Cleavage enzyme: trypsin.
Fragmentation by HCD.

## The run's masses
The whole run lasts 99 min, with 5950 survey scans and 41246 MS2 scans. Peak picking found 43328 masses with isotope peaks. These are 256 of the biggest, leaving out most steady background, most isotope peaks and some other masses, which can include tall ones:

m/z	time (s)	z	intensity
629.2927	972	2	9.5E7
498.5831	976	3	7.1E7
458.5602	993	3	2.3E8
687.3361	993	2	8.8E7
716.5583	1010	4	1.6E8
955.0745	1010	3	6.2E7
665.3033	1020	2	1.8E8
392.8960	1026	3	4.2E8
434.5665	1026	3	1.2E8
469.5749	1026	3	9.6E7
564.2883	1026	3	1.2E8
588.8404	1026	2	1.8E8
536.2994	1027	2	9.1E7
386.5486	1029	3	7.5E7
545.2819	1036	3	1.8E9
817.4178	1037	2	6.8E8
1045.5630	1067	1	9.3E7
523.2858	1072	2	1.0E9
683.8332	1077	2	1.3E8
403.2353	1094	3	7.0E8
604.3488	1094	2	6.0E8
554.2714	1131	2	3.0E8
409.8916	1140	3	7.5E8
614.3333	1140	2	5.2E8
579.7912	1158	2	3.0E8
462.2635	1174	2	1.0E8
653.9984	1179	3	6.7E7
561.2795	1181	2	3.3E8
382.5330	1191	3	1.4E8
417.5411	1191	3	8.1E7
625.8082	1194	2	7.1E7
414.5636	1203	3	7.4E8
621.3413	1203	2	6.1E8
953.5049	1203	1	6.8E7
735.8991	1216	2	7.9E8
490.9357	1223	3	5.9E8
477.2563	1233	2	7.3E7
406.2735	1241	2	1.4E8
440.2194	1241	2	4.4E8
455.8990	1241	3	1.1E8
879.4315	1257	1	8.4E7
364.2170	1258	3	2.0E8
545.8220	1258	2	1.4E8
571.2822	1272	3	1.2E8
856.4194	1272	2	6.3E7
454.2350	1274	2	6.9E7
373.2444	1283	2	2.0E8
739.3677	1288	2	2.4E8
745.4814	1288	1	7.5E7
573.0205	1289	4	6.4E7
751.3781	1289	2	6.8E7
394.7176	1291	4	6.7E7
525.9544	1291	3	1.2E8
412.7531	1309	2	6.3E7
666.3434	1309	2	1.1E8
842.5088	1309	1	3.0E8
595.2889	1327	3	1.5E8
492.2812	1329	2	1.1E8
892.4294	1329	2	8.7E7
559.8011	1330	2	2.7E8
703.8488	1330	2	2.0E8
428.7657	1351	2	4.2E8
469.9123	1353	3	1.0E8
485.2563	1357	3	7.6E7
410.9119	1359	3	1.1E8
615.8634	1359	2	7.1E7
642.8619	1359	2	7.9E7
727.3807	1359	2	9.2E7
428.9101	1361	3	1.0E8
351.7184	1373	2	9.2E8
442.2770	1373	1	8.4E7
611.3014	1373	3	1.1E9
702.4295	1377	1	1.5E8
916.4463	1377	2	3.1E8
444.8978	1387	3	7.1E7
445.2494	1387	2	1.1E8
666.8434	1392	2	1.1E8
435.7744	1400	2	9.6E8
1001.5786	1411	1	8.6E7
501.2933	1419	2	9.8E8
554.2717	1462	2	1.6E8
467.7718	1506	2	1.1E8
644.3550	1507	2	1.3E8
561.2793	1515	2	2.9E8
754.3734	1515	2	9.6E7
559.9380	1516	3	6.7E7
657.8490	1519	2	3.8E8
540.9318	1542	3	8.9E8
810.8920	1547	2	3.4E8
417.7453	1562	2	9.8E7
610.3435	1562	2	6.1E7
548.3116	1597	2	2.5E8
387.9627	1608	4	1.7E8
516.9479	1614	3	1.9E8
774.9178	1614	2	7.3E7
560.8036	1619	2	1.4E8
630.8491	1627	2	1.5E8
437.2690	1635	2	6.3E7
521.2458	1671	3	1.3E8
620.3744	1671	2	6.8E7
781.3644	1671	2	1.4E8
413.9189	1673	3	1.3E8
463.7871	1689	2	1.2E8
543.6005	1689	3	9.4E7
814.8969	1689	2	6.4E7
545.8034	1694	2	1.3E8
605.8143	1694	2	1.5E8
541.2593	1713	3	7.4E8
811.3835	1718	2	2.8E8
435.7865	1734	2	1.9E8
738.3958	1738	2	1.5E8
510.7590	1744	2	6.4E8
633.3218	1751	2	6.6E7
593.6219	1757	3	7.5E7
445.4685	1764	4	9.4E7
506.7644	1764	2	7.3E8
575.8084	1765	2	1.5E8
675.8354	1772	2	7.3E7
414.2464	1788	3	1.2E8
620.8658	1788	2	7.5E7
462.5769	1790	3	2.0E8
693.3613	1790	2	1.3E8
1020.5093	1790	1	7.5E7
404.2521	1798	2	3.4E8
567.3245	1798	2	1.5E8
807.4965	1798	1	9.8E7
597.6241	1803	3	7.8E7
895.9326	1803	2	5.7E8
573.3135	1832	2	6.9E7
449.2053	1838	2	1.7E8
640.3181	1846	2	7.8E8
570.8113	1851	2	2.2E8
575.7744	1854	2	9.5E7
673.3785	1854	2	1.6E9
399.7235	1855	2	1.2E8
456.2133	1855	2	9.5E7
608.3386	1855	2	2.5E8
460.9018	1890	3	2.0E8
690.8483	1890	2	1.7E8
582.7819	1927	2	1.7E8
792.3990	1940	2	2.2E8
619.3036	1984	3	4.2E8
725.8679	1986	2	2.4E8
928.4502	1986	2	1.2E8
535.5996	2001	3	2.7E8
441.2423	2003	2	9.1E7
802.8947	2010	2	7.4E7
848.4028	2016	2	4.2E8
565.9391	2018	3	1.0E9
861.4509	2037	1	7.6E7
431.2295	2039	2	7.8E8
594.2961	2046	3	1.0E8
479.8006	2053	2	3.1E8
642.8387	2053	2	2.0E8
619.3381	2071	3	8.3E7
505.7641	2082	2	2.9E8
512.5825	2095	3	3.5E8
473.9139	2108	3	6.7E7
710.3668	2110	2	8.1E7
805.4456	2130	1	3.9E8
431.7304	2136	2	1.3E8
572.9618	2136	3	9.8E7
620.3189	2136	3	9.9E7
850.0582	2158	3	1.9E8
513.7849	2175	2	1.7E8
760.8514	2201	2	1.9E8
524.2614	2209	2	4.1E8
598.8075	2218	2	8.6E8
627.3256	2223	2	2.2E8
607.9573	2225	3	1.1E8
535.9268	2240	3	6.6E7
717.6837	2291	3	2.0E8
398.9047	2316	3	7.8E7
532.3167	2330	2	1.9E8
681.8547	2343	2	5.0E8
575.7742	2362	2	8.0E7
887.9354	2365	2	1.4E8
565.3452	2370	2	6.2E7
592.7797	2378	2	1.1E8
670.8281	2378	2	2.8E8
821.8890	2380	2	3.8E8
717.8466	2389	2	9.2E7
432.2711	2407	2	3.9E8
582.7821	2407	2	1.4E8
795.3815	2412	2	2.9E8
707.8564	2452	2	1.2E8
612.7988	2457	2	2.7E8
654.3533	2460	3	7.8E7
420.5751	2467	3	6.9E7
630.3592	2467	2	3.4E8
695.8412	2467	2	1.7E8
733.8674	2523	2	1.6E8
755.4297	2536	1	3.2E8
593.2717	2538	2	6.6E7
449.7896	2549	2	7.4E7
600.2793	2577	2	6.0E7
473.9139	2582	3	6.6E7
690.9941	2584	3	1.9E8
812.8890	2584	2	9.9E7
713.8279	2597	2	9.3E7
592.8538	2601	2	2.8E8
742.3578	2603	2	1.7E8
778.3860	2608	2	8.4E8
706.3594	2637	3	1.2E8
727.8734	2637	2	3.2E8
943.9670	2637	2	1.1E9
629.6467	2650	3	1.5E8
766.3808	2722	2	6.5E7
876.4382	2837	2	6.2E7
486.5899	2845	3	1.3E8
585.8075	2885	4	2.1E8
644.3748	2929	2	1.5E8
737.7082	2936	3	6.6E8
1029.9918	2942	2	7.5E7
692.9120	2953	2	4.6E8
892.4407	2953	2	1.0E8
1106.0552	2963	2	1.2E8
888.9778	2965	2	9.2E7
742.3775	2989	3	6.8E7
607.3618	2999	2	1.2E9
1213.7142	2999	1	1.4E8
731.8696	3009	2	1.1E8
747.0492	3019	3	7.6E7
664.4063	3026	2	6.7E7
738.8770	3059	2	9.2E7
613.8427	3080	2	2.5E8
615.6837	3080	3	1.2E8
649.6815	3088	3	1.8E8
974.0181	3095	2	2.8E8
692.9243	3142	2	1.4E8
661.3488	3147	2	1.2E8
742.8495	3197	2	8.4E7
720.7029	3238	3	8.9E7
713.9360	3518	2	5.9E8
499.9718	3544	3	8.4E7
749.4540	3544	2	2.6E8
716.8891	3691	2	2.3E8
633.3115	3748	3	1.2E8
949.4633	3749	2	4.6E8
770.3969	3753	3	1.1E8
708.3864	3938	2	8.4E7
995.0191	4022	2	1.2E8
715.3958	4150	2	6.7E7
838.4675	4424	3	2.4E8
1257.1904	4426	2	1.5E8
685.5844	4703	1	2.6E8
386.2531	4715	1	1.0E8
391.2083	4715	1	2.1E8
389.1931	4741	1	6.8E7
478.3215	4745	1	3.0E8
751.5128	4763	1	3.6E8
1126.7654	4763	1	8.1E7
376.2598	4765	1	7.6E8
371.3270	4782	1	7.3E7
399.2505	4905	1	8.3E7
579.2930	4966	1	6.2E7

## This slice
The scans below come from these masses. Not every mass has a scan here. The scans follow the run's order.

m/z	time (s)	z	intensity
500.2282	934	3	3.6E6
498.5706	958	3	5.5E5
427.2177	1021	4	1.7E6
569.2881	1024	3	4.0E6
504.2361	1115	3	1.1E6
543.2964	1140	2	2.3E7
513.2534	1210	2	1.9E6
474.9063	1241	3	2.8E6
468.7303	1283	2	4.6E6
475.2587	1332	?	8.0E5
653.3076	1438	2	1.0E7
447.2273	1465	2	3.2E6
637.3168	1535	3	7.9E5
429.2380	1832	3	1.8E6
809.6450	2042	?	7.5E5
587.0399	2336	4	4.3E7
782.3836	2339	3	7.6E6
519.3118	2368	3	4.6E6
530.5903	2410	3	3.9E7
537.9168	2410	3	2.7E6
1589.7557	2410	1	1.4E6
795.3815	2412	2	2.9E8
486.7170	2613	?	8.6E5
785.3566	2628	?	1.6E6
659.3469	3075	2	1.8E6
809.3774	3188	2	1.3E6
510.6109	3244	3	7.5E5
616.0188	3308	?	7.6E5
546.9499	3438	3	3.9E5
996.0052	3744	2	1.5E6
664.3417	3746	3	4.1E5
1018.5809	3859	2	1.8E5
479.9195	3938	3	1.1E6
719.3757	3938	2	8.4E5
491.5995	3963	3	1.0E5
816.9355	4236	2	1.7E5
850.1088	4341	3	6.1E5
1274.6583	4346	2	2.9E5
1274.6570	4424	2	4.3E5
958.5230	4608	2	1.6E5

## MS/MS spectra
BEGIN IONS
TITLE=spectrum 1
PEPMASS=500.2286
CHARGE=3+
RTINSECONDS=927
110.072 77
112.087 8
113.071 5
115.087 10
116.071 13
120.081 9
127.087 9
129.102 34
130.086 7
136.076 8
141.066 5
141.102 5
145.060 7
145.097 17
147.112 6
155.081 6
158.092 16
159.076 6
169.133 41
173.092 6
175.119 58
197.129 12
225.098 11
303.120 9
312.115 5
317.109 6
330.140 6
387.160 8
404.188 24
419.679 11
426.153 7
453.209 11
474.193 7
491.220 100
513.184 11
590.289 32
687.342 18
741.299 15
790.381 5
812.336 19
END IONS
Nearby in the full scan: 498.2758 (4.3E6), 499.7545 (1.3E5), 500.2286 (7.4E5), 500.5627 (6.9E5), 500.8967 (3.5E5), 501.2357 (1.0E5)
Peaks accounted for:
- 175.119: y1
- 404.188: y4
- 491.220: y5
- 590.289: y6
- 687.342: y7
- 426.153: b3
- 513.184: b4
- 741.299: b6
- 812.336: b7
- 158.092: y1-NH3
- 330.140: y3-NH3
- 387.160: y4-NH3
- 474.193: y5-NH3
- 145.060: internal SG
- 169.133: internal PV-CO
- 197.129: internal PV
- 225.098: internal HS
- 312.115: internal C[+71.0371]H
- 317.109: internal SGGD
- 453.209: internal HSID
- 110.072: Imm-H
- 112.087: Imm-R-NH3
Proposed sequence: NC[+71.0371]HSIDAPVSGGDR
P(correct): 70%
Competing matches: none found

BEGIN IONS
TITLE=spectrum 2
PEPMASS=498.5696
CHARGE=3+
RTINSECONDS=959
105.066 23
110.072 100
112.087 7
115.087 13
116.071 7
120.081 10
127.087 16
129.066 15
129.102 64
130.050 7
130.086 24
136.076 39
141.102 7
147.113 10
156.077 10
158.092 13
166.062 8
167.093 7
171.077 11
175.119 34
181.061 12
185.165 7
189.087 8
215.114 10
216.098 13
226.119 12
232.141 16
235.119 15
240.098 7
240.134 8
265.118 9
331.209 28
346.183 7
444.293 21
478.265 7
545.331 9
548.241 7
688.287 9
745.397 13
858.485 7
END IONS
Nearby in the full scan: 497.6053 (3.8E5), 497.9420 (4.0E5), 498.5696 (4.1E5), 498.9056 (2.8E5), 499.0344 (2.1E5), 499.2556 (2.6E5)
Peaks accounted for:
- 175.119: y1
- 232.141: y2
- 331.209: y3
- 444.293: y4
- 216.098: b2
- 688.287: b6
- 158.092: y1-NH3
- 215.114: y2-NH3
- 112.087: Imm-R-NH3
Proposed sequence: TNDR[+0.9840]AEM[+15.9949]NTLVGR
P(correct): 70%
Competing matches: TNDRAEM[+15.9949]N[+0.9840]TLVGR (prob. 10%); TN[+0.9840]DRAEM[+15.9949]NTLVGR (prob. 5%)

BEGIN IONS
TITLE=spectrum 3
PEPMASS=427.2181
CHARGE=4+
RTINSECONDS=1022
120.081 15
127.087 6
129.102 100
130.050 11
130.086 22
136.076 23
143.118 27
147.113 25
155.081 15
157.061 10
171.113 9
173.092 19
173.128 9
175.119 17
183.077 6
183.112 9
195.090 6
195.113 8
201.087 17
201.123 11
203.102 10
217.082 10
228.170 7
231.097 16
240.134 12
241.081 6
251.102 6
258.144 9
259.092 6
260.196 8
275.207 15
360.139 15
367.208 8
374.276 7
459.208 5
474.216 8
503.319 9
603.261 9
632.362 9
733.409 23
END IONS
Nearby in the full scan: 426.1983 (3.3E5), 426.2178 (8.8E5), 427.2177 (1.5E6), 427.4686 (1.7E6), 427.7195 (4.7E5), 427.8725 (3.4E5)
Peaks accounted for:
- 147.113: y1
- 275.207: y2
- 374.276: y3
- 503.319: y4
- 632.362: y5
- 733.409: y6
- 367.208: y6++
- 258.144: b2
- 173.092: b3++
- 474.216: b4
- 603.261: b5
- 129.102: y1-H2O
- 130.086: y1-NH3
- 240.134: b2-H2O
- 360.139: internal TEE
- 459.208: internal VTEE
Proposed sequence: KESEEAEAVTEEVKK
P(correct): 99%
Competing matches: none found

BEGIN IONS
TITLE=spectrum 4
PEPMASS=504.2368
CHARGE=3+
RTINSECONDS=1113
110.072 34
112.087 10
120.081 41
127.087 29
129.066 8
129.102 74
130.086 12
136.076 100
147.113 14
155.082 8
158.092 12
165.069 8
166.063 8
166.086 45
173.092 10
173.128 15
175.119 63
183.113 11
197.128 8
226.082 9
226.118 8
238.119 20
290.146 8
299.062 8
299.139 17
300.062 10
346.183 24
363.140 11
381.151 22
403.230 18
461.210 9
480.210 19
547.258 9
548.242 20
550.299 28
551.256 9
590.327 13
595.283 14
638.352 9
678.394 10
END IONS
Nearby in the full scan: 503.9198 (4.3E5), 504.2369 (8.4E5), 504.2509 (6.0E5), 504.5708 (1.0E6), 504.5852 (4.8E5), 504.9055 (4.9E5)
Peaks accounted for:
- 175.119: y1
- 290.146: y2
- 403.230: y3
- 550.299: y4
- 678.394: y5
- 158.092: y1-NH3
- 183.113: b2-CH4SO
- 112.087: Imm-R-NH3
- 120.081: Imm-F
Proposed sequence: VM[+15.9949]QNNDDKFLDR
P(correct): 90%
Competing matches: none found

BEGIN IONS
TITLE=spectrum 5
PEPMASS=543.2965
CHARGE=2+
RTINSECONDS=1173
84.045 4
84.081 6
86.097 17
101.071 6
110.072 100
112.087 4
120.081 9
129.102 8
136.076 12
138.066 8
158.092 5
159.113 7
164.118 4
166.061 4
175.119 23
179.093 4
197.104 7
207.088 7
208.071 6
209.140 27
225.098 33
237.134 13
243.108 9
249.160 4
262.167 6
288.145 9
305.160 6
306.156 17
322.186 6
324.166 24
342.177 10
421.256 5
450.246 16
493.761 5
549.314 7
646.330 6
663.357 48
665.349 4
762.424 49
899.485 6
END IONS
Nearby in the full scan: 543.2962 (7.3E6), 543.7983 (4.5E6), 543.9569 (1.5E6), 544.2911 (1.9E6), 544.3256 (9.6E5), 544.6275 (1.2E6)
Peaks accounted for:
- 175.119: y1
- 322.186: y2
- 421.256: y3
- 549.314: y4
- 663.357: y5
- 762.424: y6
- 899.485: y7
- 450.246: y7++
- 493.761: y8++
- 324.166: b3
- 158.092: y1-NH3
- 305.160: y2-NH3
- 646.330: y5-NH3
- 306.156: b3-H2O
- 159.113: a2
- 197.104: internal SH-CO
- 207.088: internal SH-H2O
- 209.140: internal HV-CO
- 225.098: internal SH
- 237.134: internal HV
- 243.108: internal NQ
- 342.177: internal VNQ
- 84.045: Imm-Q-NH3
- 101.071: Imm-Q
- 110.072: Imm-H
- 112.087: Imm-R-NH3
- 120.081: Imm-F
Proposed sequence: VSHVNQVFR
P(correct): 99%
Competing matches: none found

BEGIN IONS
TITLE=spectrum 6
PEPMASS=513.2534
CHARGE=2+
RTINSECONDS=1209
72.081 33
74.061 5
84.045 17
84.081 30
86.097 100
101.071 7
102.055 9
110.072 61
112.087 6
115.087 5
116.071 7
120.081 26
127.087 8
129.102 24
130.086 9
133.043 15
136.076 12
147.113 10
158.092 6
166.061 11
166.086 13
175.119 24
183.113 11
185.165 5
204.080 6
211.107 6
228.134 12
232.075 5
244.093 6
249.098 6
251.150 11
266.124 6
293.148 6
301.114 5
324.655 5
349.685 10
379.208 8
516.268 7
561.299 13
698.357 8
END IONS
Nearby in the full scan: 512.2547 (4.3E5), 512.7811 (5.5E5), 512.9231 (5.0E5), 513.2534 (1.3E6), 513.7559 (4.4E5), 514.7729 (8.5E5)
Peaks accounted for: no assignments
Proposed sequence: unassigned

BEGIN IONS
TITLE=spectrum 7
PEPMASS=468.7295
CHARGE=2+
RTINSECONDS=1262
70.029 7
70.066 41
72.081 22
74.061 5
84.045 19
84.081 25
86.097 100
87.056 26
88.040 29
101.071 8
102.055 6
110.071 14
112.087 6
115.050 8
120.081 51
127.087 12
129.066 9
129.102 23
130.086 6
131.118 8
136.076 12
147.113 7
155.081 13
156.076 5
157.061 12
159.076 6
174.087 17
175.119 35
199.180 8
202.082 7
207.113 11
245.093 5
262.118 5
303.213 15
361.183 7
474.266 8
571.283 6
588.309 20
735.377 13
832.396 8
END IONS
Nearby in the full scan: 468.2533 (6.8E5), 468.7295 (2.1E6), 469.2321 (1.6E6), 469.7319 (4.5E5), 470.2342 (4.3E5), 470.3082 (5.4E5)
Peaks accounted for:
- 175.119: y1
- 361.183: y2
- 474.266: y3
- 588.309: y4
- 735.377: y5
- 202.082: b2
- 571.283: y4-NH3
- 87.056: a1
- 174.087: a2
- 262.118: internal FN
- 86.097: Imm-L/I
- 112.087: Imm-R-NH3
- 120.081: Imm-F
Proposed sequence: NSFNLE[+57.0215]R
P(correct): 45%
Competing matches: NSFNIE[+57.0215]R (prob. 45%)

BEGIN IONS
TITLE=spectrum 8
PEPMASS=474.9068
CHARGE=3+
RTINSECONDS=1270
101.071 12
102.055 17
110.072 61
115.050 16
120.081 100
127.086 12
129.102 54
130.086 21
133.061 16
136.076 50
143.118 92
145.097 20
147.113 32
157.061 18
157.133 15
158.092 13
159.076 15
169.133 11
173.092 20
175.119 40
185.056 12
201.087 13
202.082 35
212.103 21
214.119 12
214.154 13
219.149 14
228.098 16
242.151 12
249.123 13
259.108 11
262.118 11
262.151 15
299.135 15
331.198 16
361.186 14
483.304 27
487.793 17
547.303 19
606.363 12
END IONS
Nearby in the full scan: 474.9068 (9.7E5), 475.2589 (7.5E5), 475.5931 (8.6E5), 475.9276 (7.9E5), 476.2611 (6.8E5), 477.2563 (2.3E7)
Peaks accounted for: no assignments
Proposed sequence: no peptide assigned

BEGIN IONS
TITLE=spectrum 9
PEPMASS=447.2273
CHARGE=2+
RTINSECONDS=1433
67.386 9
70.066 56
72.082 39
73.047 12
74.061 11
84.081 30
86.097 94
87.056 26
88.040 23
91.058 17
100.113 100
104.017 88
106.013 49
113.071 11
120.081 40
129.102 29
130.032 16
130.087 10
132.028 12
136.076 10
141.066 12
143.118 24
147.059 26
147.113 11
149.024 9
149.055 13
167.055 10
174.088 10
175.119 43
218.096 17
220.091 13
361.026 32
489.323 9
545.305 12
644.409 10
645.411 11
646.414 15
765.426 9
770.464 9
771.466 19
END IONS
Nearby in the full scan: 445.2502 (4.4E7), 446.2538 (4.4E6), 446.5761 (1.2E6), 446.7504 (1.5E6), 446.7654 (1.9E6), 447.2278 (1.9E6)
Peaks accounted for: no assignments
Proposed sequence: no peptide assigned

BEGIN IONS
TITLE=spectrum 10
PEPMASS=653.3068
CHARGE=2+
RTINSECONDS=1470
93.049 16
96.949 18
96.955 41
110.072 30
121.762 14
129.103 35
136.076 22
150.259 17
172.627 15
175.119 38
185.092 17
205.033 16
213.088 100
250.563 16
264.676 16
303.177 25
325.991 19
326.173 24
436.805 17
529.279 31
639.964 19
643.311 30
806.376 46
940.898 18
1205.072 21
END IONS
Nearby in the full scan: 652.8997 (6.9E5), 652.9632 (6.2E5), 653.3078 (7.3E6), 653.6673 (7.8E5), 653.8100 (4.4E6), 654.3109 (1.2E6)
Peaks accounted for:
- 175.119: y1
- 303.177: y3
- 529.279: y5
- 643.311: y6
- 806.376: y7
- 326.173: internal PDI
- 136.076: Imm-Y
Proposed sequence: SSPDIYNPEAGR
P(correct): 90%
Competing matches: none found

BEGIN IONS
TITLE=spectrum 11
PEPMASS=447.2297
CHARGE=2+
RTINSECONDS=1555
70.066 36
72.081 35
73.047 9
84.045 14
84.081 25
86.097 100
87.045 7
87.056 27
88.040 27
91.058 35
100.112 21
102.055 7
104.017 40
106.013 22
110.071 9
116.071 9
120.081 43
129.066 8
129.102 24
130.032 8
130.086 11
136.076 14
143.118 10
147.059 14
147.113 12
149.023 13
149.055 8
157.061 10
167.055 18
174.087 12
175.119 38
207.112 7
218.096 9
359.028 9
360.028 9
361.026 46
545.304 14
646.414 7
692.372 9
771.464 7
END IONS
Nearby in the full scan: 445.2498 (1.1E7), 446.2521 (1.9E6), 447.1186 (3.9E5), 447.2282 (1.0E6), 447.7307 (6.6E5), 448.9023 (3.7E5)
Peaks accounted for:
- 175.119: y1
- 545.304: y4
- 692.372: y5
- 87.056: a1
- 174.087: a2
- 86.097: Imm-L/I
- 120.081: Imm-F
Proposed sequence: NSFNLE[+14.0157]R
P(correct): 20%
Competing matches: NSFNIE[+14.0157]R (prob. 20%)

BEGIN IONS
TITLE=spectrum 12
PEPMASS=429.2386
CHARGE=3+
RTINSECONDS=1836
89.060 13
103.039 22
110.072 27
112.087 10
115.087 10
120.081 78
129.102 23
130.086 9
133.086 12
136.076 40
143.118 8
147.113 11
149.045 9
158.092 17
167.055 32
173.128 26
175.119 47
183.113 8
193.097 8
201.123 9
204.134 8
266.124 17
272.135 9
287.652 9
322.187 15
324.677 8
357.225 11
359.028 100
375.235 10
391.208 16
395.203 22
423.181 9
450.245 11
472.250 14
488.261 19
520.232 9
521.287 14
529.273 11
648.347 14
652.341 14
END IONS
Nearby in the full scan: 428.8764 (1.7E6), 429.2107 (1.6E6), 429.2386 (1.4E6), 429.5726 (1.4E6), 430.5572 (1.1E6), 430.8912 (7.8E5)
Peaks accounted for:
- 175.119: y1
- 395.203: y3
- 652.341: y6
- 266.124: b2
- 450.245: b4
- 521.287: b5
- 158.092: y1-NH3
- 110.072: Imm-H
- 112.087: Imm-R-NH3
- 136.076: Imm-Y
Proposed sequence: HQIAALGSLGYR
P(correct): 99%
Competing matches: none found

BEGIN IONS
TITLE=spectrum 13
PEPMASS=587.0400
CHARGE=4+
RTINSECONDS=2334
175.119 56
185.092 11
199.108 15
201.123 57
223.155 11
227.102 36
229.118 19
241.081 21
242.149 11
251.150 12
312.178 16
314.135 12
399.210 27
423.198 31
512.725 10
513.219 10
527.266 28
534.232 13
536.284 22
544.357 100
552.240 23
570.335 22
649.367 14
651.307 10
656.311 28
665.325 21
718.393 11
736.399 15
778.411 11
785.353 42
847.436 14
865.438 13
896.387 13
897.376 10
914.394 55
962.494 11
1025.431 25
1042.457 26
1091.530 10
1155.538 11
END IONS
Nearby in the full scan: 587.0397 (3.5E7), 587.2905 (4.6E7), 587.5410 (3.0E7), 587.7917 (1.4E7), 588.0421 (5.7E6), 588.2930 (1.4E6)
Peaks accounted for:
- 175.119: y1
- 312.178: y2
- 399.210: y3
- 527.266: y4
- 656.311: y5
- 785.353: y6
- 914.394: y7
- 1042.457: y8
- 1155.538: y9
- 229.118: b2
- 651.307: b6
- 896.387: y7-H2O
- 897.376: y7-NH3
- 1025.431: y8-NH3
- 512.725: y8-H2O++
- 513.219: y8-NH3++
- 201.123: a2
- 185.092: internal SP
- 199.108: internal PE-CO
- 223.155: internal LH-CO
- 227.102: internal PE
- 242.149: internal LQ
- 251.150: internal LH
- 314.135: internal SPE
- 423.198: internal DGLH
Proposed sequence: VEDGLHIISPELQEEEQSHR
P(correct): 99%
Competing matches: none found

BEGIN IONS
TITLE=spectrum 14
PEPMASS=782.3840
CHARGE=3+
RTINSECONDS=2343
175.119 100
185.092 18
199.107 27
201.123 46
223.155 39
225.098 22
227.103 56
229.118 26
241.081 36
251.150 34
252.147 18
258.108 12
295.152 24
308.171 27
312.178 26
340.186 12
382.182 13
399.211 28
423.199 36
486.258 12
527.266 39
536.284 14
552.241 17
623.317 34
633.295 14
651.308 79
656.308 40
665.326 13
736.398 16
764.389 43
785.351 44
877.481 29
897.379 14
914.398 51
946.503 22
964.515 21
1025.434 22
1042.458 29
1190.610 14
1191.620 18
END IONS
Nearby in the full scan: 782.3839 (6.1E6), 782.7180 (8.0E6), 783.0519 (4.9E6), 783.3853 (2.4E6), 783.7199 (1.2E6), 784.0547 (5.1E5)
The same neutral mass as scan 13, in a different charge state and at about the same time. Shared peaks include scan 13's y1, y2, y3, y4, y5, y6, y7 and y8.
Peaks accounted for:
- 175.119: y1
- 312.178: y2
- 399.211: y3
- 527.266: y4
- 656.308: y5
- 785.351: y6
- 914.398: y7
- 1042.458: y8
- 229.118: b2
- 651.308: b6
- 764.389: b7
- 877.481: b8
- 964.515: b9
- 1190.610: b11
- 295.152: y2-NH3
- 382.182: y3-NH3
- 897.379: y7-NH3
- 1025.434: y8-NH3
- 633.295: b6-H2O
- 946.503: b9-H2O
- 201.123: a2
- 623.317: a6
- 736.398: a7
- 185.092: internal SP
- 199.107: internal PE-CO
- 223.155: internal LH-CO
- 225.098: internal SH
- 227.103: internal PE
- 251.150: internal LH
- 258.108: internal QE
- 308.171: internal GLH
- 340.186: internal PEL
- 423.199: internal DGLH
- 1191.620: b11 isotope
Proposed sequence: VEDGLHIISPELQEEEQSHR
P(correct): 99%
Competing matches: none found

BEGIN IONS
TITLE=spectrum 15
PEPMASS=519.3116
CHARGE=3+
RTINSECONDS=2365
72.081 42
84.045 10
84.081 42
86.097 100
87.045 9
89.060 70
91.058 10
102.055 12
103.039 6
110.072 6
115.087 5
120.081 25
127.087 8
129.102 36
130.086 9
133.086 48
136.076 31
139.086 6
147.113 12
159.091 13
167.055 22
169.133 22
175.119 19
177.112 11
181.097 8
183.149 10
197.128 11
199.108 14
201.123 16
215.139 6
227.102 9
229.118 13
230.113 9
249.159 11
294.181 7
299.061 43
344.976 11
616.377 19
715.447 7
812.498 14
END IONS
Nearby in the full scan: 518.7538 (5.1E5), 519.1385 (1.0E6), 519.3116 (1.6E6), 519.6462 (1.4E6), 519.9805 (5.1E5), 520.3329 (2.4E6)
Peaks accounted for:
- 175.119: y1
- 616.377: y5
- 715.447: y6
- 812.498: y7
- 249.159: a2
- 72.081: Imm-V
- 84.045: Imm-E-H2O
- 84.081: Imm-K-NH3
- 86.097: Imm-L/I
- 102.055: Imm-E
- 136.076: Imm-Y
Proposed sequence: LYKEPIPVTQLVR
P(correct): 90%
Competing matches: none found

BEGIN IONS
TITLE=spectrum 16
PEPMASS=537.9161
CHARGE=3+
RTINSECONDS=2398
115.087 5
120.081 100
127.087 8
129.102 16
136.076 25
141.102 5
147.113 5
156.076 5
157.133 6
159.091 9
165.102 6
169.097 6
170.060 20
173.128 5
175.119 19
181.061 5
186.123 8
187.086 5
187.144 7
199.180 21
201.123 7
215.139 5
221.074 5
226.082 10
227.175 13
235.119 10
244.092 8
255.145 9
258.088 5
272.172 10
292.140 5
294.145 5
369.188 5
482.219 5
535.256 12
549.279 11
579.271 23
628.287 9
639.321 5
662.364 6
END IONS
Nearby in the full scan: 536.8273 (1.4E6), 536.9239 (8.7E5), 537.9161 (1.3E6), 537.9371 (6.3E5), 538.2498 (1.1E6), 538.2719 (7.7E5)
Peaks accounted for:
- 175.119: y1
- 272.172: y2
- 549.279: y4
- 662.364: y5
- 535.256: y10++
- 628.287: y12++
- 244.092: b2
- 255.145: y2-NH3
- 369.188: y3-NH3
- 226.082: b2-H2O
- 136.076: Imm-Y
Proposed sequence: ENIADAAGADLYNPR + a sodium ion in place of a proton (+21.982 Da) (site open)
P(correct): 90%
Competing matches: none found

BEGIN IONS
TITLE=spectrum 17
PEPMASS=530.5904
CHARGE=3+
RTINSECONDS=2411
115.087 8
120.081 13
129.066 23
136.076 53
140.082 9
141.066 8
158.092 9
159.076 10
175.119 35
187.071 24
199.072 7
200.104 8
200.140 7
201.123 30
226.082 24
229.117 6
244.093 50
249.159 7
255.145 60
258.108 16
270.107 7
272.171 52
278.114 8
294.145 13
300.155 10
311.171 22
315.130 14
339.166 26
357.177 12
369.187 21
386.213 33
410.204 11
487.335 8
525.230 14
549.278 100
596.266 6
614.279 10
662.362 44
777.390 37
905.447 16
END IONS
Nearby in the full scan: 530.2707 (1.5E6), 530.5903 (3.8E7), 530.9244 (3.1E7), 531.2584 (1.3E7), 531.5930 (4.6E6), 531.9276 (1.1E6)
Relative to scan 16, this peptide measures about 21.98 Da lighter. The peaks in common include scan 16's b2, y1, y2, y4 and y5.
Peaks accounted for:
- 175.119: y1
- 272.171: y2
- 386.213: y3
- 549.278: y4
- 662.362: y5
- 777.390: y6
- 905.447: y8
- 244.093: b2
- 357.177: b3
- 614.279: b6
- 158.092: y1-NH3
- 255.145: y2-NH3
- 369.187: y3-NH3
- 226.082: b2-H2O
- 339.166: b3-H2O
- 410.204: b4-H2O
- 525.230: b5-H2O
- 596.266: b6-H2O
- 129.066: internal AG
- 159.076: internal AD-CO
- 187.071: internal AD
- 200.104: internal AAG
- 201.123: internal DL-CO
- 229.117: internal DL
- 258.108: internal ADA
- 278.114: internal YN
- 300.155: internal IAD
- 315.130: internal DAAG
- 136.076: Imm-Y
Proposed sequence: ENIADAAGADLYNPR
P(correct): 99%
Competing matches: none found

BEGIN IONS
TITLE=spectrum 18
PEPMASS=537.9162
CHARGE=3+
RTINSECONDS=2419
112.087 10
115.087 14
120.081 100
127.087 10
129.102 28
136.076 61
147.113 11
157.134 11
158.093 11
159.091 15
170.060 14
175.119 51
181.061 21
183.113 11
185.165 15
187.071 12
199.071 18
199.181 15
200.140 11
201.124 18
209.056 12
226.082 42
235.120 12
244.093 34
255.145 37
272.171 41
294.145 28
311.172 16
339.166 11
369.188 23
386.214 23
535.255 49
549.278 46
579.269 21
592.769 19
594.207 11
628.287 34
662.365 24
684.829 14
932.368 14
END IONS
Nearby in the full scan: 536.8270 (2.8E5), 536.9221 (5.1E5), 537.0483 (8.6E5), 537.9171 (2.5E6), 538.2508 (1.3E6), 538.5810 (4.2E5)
Same precursor as scan 16 and at about the same time. Shared peaks include scan 16's b2, y1, y2, y4, y5, y10++ and y12++.
Peaks accounted for:
- 175.119: y1
- 272.171: y2
- 386.214: y3
- 549.278: y4
- 662.365: y5
- 535.255: y10++
- 592.769: y11++
- 628.287: y12++
- 684.829: y13++
- 244.093: b2
- 158.093: y1-NH3
- 255.145: y2-NH3
- 369.188: y3-NH3
- 226.082: b2-H2O
- 339.166: b3-H2O
- 932.368: b10-H2O
- 187.071: internal AD
- 112.087: Imm-R-NH3
- 136.076: Imm-Y
Proposed sequence: ENIADAAGADLYNPR with a sodium ion in place of a proton (+21.982 Da); the site is not settled
P(correct): 90%
Competing matches: none found

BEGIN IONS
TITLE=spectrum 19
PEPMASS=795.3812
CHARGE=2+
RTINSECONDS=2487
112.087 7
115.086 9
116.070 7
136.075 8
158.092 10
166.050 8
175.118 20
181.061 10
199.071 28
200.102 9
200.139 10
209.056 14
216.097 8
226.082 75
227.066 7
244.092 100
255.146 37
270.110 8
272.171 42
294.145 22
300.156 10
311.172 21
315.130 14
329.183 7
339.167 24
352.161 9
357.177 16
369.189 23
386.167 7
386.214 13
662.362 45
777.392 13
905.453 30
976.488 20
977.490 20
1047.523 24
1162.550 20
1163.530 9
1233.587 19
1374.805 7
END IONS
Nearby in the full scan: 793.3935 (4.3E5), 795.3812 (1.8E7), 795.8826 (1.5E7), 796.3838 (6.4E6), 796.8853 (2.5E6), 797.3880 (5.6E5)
Same neutral mass as scan 17, in a different charge state. Recurring here: that scan's b2, b3, y1, y2, y3, y5, y6 and y8.
Peaks accounted for:
- 175.118: y1
- 272.171: y2
- 386.214: y3
- 662.362: y5
- 777.392: y6
- 905.453: y8
- 976.488: y9
- 1047.523: y10
- 1162.550: y11
- 1233.587: y12
- 244.092: b2
- 357.177: b3
- 158.092: y1-NH3
- 255.146: y2-NH3
- 369.189: y3-NH3
- 226.082: b2-H2O
- 227.066: b2-NH3
- 339.167: b3-H2O
- 216.097: a2
- 329.183: a3
- 200.102: internal AAG
- 300.156: internal IAD
- 315.130: internal DAAG
- 112.087: Imm-R-NH3
- 136.075: Imm-Y
- 977.490: y9 isotope
Proposed sequence: ENIADAAGADLYNPR
P(correct): 99%
Competing matches: none found

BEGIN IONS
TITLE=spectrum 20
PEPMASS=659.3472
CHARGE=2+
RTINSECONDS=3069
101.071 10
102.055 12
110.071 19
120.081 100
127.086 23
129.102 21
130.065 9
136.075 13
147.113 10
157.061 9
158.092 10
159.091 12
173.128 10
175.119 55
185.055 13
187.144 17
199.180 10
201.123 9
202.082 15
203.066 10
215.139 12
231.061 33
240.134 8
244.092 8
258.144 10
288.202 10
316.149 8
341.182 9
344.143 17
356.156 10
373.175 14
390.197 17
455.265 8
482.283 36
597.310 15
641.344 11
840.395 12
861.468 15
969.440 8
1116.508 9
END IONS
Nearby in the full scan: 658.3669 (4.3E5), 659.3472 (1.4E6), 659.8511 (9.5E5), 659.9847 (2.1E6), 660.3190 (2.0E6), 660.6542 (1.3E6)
Peaks accounted for:
- 147.113: y1
- 390.197: y3
- 861.468: y8
- 231.061: b2
- 344.143: b3
- 129.102: y1-H2O
- 258.144: y2-H2O
- 373.175: y3-NH3
- 203.066: a2
- 316.149: a3
- 102.055: Imm-E
Proposed sequence: DDLIGSLTLNEK
P(correct): 90%
Competing matches: none found

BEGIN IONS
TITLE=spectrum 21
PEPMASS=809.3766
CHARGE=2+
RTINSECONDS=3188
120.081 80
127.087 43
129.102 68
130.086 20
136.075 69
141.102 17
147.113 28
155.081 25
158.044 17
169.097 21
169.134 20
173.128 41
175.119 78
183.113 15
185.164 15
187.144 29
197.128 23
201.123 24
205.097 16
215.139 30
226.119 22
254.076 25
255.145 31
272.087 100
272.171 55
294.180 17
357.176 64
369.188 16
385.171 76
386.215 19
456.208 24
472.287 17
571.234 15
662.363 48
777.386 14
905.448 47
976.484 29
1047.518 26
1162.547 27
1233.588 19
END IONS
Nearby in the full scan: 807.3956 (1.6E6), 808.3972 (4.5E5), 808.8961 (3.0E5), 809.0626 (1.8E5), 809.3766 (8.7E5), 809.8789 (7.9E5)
Relative to scan 17, this peptide measures about 27.99 Da heavier. The peaks in common include scan 17's y1, y2, y3, y5, y6 and y8. Shifted by that mass: scan 17's b2 to 272.087, b3 to 385.171.
Peaks accounted for:
- 175.119: y1
- 272.171: y2
- 386.215: y3
- 662.363: y5
- 777.386: y6
- 905.448: y8
- 976.484: y9
- 1047.518: y10
- 1162.547: y11
- 1233.588: y12
- 158.044: b1
- 272.087: b2
- 385.171: b3
- 456.208: b4
- 571.234: b5
- 255.145: y2-NH3
- 369.188: y3-NH3
- 254.076: b2-H2O
- 357.176: a3
- 136.075: Imm-Y
Proposed sequence: [+27.9949]-ENIADAAGADLYNPR
P(correct): 90%
Competing matches: none found

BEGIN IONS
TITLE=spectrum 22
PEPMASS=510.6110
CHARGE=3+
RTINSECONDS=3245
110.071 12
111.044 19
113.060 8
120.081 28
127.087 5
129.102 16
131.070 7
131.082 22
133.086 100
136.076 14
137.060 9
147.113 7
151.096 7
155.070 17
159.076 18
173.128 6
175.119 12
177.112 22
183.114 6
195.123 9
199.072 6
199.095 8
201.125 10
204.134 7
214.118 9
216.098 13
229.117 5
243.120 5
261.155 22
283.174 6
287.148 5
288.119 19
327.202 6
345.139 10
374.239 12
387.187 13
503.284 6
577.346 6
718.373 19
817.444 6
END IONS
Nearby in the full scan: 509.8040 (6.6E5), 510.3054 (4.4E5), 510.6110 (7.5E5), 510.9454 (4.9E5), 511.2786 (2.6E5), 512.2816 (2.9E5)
Peaks accounted for:
- 147.113: y1
- 204.134: y2
- 261.155: y3
- 131.082: y3++
- 374.239: y4
- 503.284: y5
- 718.373: y7
- 817.444: y8
- 159.076: b2
- 288.119: b3
- 387.187: b4
- 129.102: y1-H2O
- 327.202: internal VNI
- 345.139: internal SQE
Proposed sequence: SAEVVNIVSQELGGK
P(correct): 99%
Competing matches: none found

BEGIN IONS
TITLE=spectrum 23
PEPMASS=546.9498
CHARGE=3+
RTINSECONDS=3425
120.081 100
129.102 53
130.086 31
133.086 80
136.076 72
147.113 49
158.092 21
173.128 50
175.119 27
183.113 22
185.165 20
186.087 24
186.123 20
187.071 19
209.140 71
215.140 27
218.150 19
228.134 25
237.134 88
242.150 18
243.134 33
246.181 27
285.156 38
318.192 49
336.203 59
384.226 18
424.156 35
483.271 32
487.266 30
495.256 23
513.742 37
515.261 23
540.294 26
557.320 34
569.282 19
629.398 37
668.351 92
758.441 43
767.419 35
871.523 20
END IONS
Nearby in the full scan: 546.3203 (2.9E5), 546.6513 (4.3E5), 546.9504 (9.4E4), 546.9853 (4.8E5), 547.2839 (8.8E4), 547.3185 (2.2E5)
Peaks accounted for:
- 147.113: y1
- 218.150: y2
- 424.156: b4
- 129.102: y1-H2O
- 130.086: y1-NH3
Proposed sequence: HN[+0.9840]GNISLDDVIEIAK
P(correct): 45%
Competing matches: none found

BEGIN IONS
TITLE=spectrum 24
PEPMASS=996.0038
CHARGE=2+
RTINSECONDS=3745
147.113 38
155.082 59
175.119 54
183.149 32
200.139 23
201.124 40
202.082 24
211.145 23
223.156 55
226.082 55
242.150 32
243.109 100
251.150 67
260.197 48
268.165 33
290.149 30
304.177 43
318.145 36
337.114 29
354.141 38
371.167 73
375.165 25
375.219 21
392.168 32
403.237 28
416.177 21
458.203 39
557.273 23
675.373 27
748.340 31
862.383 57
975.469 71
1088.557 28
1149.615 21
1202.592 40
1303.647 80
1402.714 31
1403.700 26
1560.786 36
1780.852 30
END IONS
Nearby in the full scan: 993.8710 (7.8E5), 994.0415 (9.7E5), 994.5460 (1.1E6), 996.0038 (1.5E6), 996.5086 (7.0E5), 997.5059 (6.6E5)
Peaks accounted for:
- 175.119: y1
- 392.168: y3
- 748.340: y7
- 862.383: y8
- 975.469: y9
- 1088.557: y10
- 1202.592: y11
- 1303.647: y12
- 1402.714: y13
- 1560.786: y15
- 1780.852: y17
- 211.145: b2
- 268.165: b3
- 183.149: a2
- 318.145: internal PGY
- 375.165: internal PGYG
Proposed sequence: LPGYGTVTNIINGGLEC[+57.0215]GR
P(correct): 99%
Competing matches: none found

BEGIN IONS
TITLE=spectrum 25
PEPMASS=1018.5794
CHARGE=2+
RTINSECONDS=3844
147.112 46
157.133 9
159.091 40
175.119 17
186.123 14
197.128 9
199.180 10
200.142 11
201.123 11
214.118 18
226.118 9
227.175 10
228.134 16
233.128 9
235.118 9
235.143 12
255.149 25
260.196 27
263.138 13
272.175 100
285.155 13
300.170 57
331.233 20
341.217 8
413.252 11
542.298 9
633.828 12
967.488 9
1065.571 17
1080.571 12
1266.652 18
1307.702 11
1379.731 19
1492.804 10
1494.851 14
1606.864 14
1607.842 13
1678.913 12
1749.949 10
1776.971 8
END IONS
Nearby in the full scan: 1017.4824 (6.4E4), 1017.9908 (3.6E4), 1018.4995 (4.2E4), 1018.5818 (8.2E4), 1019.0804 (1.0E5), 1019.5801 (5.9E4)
Peaks accounted for:
- 147.112: y1
- 260.196: y2
- 331.233: y3
- 1494.851: y14
- 300.170: b2
- 413.252: b3
- 542.298: b4
- 1266.652: b11
- 633.828: b11++
- 1379.731: b12
- 1492.804: b13
- 1606.864: b14
- 1776.971: b16
- 272.175: a2
- 186.123: internal NV-CO
- 199.180: internal IL-CO
- 214.118: internal NV
- 227.175: internal IL
- 228.134: internal IN
- 285.155: internal NVA
- 341.217: internal LIN
- 159.091: Imm-W
Proposed sequence: WILEPADRDAVLINVAIK
P(correct): 99%
Competing matches: none found

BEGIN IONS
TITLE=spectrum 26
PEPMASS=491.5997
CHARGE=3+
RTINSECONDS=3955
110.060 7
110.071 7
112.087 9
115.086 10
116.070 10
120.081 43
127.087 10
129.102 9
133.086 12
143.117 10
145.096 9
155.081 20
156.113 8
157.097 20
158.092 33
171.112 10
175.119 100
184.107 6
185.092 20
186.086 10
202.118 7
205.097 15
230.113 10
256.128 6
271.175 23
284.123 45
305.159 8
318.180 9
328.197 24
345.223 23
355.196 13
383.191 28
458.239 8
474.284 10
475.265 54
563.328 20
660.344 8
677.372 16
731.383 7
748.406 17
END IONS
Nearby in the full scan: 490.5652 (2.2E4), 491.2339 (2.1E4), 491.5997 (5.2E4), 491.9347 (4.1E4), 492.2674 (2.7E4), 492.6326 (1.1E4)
Peaks accounted for:
- 175.119: y1
- 345.223: y3
- 563.328: y5
- 677.372: y6
- 748.406: y7
- 230.113: b2
- 158.092: y1-NH3
- 271.175: y2-NH3
- 328.197: y3-NH3
- 474.284: y4-H2O
- 475.265: y4-NH3
- 660.344: y6-NH3
- 731.383: y7-NH3
- 202.118: a2
- 127.087: internal PG-CO
- 143.117: internal GL-CO
- 155.081: internal PG
- 171.112: internal GL
- 186.086: internal AN
- 205.097: internal FG
- 256.128: internal TPG
- 284.123: internal PGE
- 318.180: internal FGL
- 383.191: internal PGEV
- 112.087: Imm-R-NH3
- 120.081: Imm-F
Proposed sequence: [+57.0215]-ATPGEVLANAFGLR
P(correct): 35%
Competing matches: none found

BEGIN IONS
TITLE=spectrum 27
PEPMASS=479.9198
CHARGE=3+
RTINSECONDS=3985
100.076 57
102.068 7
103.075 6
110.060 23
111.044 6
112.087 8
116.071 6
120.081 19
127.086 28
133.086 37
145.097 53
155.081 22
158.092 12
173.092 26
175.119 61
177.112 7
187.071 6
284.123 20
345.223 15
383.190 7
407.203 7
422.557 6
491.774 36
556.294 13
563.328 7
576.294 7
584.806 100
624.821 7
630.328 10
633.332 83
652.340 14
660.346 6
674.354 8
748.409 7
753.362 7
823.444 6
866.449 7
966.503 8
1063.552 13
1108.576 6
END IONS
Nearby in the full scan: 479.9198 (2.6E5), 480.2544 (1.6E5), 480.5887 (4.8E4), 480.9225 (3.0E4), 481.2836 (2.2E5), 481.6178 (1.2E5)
Peaks accounted for:
- 175.119: y1
- 345.223: y3
- 563.328: y5
- 748.409: y7
- 556.294: y10++
- 584.806: y11++
- 633.332: y12++
- 422.557: y12+++
- 173.092: b2
- 158.092: y1-NH3
- 660.346: y6-NH3
- 576.294: y11-NH3++
- 624.821: y12-NH3++
- 155.081: b2-H2O
- 145.097: a2
- 112.087: Imm-R-NH3
- 120.081: Imm-F
Proposed sequence: ATPGEVLANAFGLR plus a sodium ion in place of a proton (+21.982 Da), site not determined
P(correct): 90%
Competing matches: none found

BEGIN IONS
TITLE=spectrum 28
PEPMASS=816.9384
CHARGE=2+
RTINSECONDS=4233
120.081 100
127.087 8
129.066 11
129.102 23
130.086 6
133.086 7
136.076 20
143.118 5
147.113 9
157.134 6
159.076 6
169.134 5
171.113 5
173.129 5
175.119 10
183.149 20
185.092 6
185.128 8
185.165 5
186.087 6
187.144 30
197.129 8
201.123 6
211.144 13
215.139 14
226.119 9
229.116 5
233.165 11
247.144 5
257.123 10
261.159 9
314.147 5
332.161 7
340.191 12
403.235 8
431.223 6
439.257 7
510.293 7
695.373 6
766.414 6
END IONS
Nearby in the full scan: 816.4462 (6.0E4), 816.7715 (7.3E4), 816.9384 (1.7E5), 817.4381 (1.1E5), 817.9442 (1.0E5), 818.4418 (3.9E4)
Peaks accounted for:
- 129.066: b2
- 257.123: b3
- 695.373: b7
- 766.414: b8
- 159.076: y2-H2O
- 332.161: internal PSF
- 439.257: internal PIEV
- 510.293: internal PIEVA
- 120.081: Imm-F
Proposed sequence: AGQPIEVAPSFVFLAS
P(correct): 30%
Competing matches: none found

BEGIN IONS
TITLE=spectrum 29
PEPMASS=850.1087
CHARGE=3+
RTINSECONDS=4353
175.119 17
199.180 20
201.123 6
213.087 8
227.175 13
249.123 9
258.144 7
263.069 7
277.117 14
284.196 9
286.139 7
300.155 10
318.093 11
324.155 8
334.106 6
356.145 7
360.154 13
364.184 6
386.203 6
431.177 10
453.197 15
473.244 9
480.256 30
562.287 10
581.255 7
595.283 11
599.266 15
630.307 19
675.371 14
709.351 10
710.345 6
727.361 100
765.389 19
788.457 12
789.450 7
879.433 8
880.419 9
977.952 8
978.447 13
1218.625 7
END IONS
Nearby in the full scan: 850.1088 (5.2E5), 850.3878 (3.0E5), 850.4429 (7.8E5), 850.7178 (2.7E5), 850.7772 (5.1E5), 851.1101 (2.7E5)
Peaks accounted for:
- 630.307: y5
- 727.361: y6
- 364.184: y6++
- 227.175: b2
- 284.196: b3
- 675.371: b6
- 788.457: b7
- 1218.625: b11
- 258.144: y2-NH3
- 386.203: y3-H2O
- 709.351: y6-H2O
- 199.180: a2
- 201.123: internal IS
- 249.123: internal FE-CO
- 277.117: internal FE
- 286.139: internal GVE
- 318.093: internal SDD
- 324.155: internal PPE
- 356.145: internal PEE
- 431.177: internal ISDD
- 453.197: internal PPEE
- 581.255: internal PPEEQ
Proposed sequence: LIGVEYIISDDIFETLPPEEQK
P(correct): 90%
Competing matches: none found

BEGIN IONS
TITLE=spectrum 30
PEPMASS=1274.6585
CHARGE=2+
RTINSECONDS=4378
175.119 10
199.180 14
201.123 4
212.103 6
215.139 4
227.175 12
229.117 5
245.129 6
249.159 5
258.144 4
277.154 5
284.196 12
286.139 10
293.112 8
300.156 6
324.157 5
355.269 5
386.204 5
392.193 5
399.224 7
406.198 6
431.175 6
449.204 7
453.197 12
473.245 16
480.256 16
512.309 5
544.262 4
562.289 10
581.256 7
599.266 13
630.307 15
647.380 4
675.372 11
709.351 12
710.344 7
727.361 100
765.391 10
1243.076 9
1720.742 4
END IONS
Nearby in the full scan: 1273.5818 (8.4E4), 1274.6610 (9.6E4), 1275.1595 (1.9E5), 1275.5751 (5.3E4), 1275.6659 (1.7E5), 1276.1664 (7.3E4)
The same neutral mass as scan 29, at another charge and at about the same time. Recurring here: that scan's b2, b3, b6, y5 and y6.
Peaks accounted for:
- 630.307: y5
- 727.361: y6
- 227.175: b2
- 284.196: b3
- 512.309: b5
- 675.372: b6
- 258.144: y2-NH3
- 386.204: y3-H2O
- 709.351: y6-H2O
- 710.344: y6-NH3
- 199.180: a2
- 647.380: a6
- 201.123: internal IS
- 215.139: internal TL
- 229.117: internal VE
- 249.159: internal YI-CO
- 277.154: internal YI
- 286.139: internal GVE
- 293.112: internal EY
- 324.157: internal PPE
- 399.224: internal IGVE
- 406.198: internal EYI
- 431.175: internal ISDD
- 449.204: internal GVEY
- 453.197: internal PPEE
- 581.256: internal PPEEQ
Proposed sequence: LIGVEYIISDDIFETLPPEEQK
P(correct): 90%
Competing matches: none found

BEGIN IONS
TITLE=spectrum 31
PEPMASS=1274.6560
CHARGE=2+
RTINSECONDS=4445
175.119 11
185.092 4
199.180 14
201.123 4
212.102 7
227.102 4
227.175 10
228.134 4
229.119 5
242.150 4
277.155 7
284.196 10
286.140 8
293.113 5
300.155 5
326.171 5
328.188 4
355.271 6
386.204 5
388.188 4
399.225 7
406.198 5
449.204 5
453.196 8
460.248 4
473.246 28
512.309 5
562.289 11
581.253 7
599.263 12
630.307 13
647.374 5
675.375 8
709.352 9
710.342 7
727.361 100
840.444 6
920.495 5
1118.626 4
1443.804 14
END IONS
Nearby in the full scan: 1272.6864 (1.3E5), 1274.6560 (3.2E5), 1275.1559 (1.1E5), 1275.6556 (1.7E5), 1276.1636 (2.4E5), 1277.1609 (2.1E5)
Same precursor as scan 30. The peaks in common include scan 30's b2, b3, b5, b6, y5 and y6.
Peaks accounted for:
- 630.307: y5
- 727.361: y6
- 840.444: y7
- 227.175: b2
- 284.196: b3
- 512.309: b5
- 675.375: b6
- 386.204: y3-H2O
- 709.352: y6-H2O
- 710.342: y6-NH3
- 199.180: a2
- 647.374: a6
- 201.123: internal IS
- 227.102: internal PE
- 229.119: internal VE
- 277.155: internal YI
- 286.140: internal GVE
- 293.113: internal EY
- 388.188: internal EYI-H2O
- 399.225: internal IGVE
- 406.198: internal EYI
- 449.204: internal GVEY
- 453.196: internal PPEE
- 581.253: internal PPEEQ
Proposed sequence: LIGVEYIISDDIFETLPPEEQK
P(correct): 90%
Competing matches: none found

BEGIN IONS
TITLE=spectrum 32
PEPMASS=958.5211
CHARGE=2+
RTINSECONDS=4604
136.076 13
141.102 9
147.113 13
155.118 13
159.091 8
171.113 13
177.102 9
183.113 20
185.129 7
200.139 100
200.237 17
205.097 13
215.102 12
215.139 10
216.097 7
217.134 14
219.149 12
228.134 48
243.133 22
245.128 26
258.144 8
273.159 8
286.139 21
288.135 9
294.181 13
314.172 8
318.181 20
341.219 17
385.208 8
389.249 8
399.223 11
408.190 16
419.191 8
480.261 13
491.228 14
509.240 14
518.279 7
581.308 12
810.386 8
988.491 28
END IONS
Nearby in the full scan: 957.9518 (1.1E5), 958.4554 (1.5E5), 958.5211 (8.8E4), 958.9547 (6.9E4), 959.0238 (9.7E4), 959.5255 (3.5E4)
Peaks accounted for:
- 147.113: y1
- 294.181: y2
- 480.261: y3
- 581.308: y4
- 988.491: y7
- 171.113: b2
- 318.181: b3
- 286.139: internal DVA
- 314.172: internal VDV
- 385.208: internal VDVA
- 399.223: internal DVAL
- 408.190: internal PFY
- 419.191: internal GFVD
- 509.240: internal PFYT
- 136.076: Imm-Y
- 159.091: Imm-W
Proposed sequence: LGFVDVALIPFYTWFK
P(correct): 90%
Competing matches: none found

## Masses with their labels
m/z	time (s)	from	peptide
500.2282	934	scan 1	NC[+71.0371]HSIDAPVSGGDR (uncertain)
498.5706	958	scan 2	TNDR[+0.9840]AEM[+15.9949]NTLVGR (site uncertain)
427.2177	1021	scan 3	KESEEAEAVTEEVKK
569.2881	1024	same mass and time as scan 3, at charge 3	KESEEAEAVTEEVKK
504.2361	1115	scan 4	VM[+15.9949]QNNDDKFLDR
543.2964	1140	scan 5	VSHVNQVFR
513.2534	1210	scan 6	not assigned
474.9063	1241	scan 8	not assigned
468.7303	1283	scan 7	NSFNLE[+57.0215]R (I or L uncertain)
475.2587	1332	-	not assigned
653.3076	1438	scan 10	SSPDIYNPEAGR
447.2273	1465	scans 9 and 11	NSFNLE[+14.0157]R (only a guess)
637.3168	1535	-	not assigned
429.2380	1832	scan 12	HQIAALGSLGYR
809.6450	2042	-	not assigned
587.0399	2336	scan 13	VEDGLHIISPELQEEEQSHR
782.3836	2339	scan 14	VEDGLHIISPELQEEEQSHR
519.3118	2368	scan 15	LYKEPIPVTQLVR
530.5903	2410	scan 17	ENIADAAGADLYNPR
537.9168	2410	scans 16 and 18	ENIADAAGADLYNPR with a sodium ion in place of a proton (+21.982 Da); the site is not settled
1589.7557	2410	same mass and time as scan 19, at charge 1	ENIADAAGADLYNPR
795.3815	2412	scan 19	ENIADAAGADLYNPR
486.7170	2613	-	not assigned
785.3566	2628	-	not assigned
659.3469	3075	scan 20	DDLIGSLTLNEK
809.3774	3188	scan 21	[+27.9949]-ENIADAAGADLYNPR
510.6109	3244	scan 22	SAEVVNIVSQELGGK
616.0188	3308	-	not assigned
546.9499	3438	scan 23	HN[+0.9840]GNISLDDVIEIAK (only a guess)
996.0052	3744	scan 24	LPGYGTVTNIINGGLEC[+57.0215]GR
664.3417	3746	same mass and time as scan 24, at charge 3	LPGYGTVTNIINGGLEC[+57.0215]GR
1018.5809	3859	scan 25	WILEPADRDAVLINVAIK
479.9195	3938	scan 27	ATPGEVLANAFGLR plus a sodium ion in place of a proton (+21.982 Da), site not determined
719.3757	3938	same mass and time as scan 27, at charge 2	ATPGEVLANAFGLR plus a sodium ion in place of a proton (+21.982 Da), site not determined
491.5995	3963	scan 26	[+57.0215]-ATPGEVLANAFGLR (only a guess)
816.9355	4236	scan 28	AGQPIEVAPSFVFLAS (only a guess)
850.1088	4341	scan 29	LIGVEYIISDDIFETLPPEEQK
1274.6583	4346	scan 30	LIGVEYIISDDIFETLPPEEQK
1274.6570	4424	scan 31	LIGVEYIISDDIFETLPPEEQK
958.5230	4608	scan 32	LGFVDVALIPFYTWFK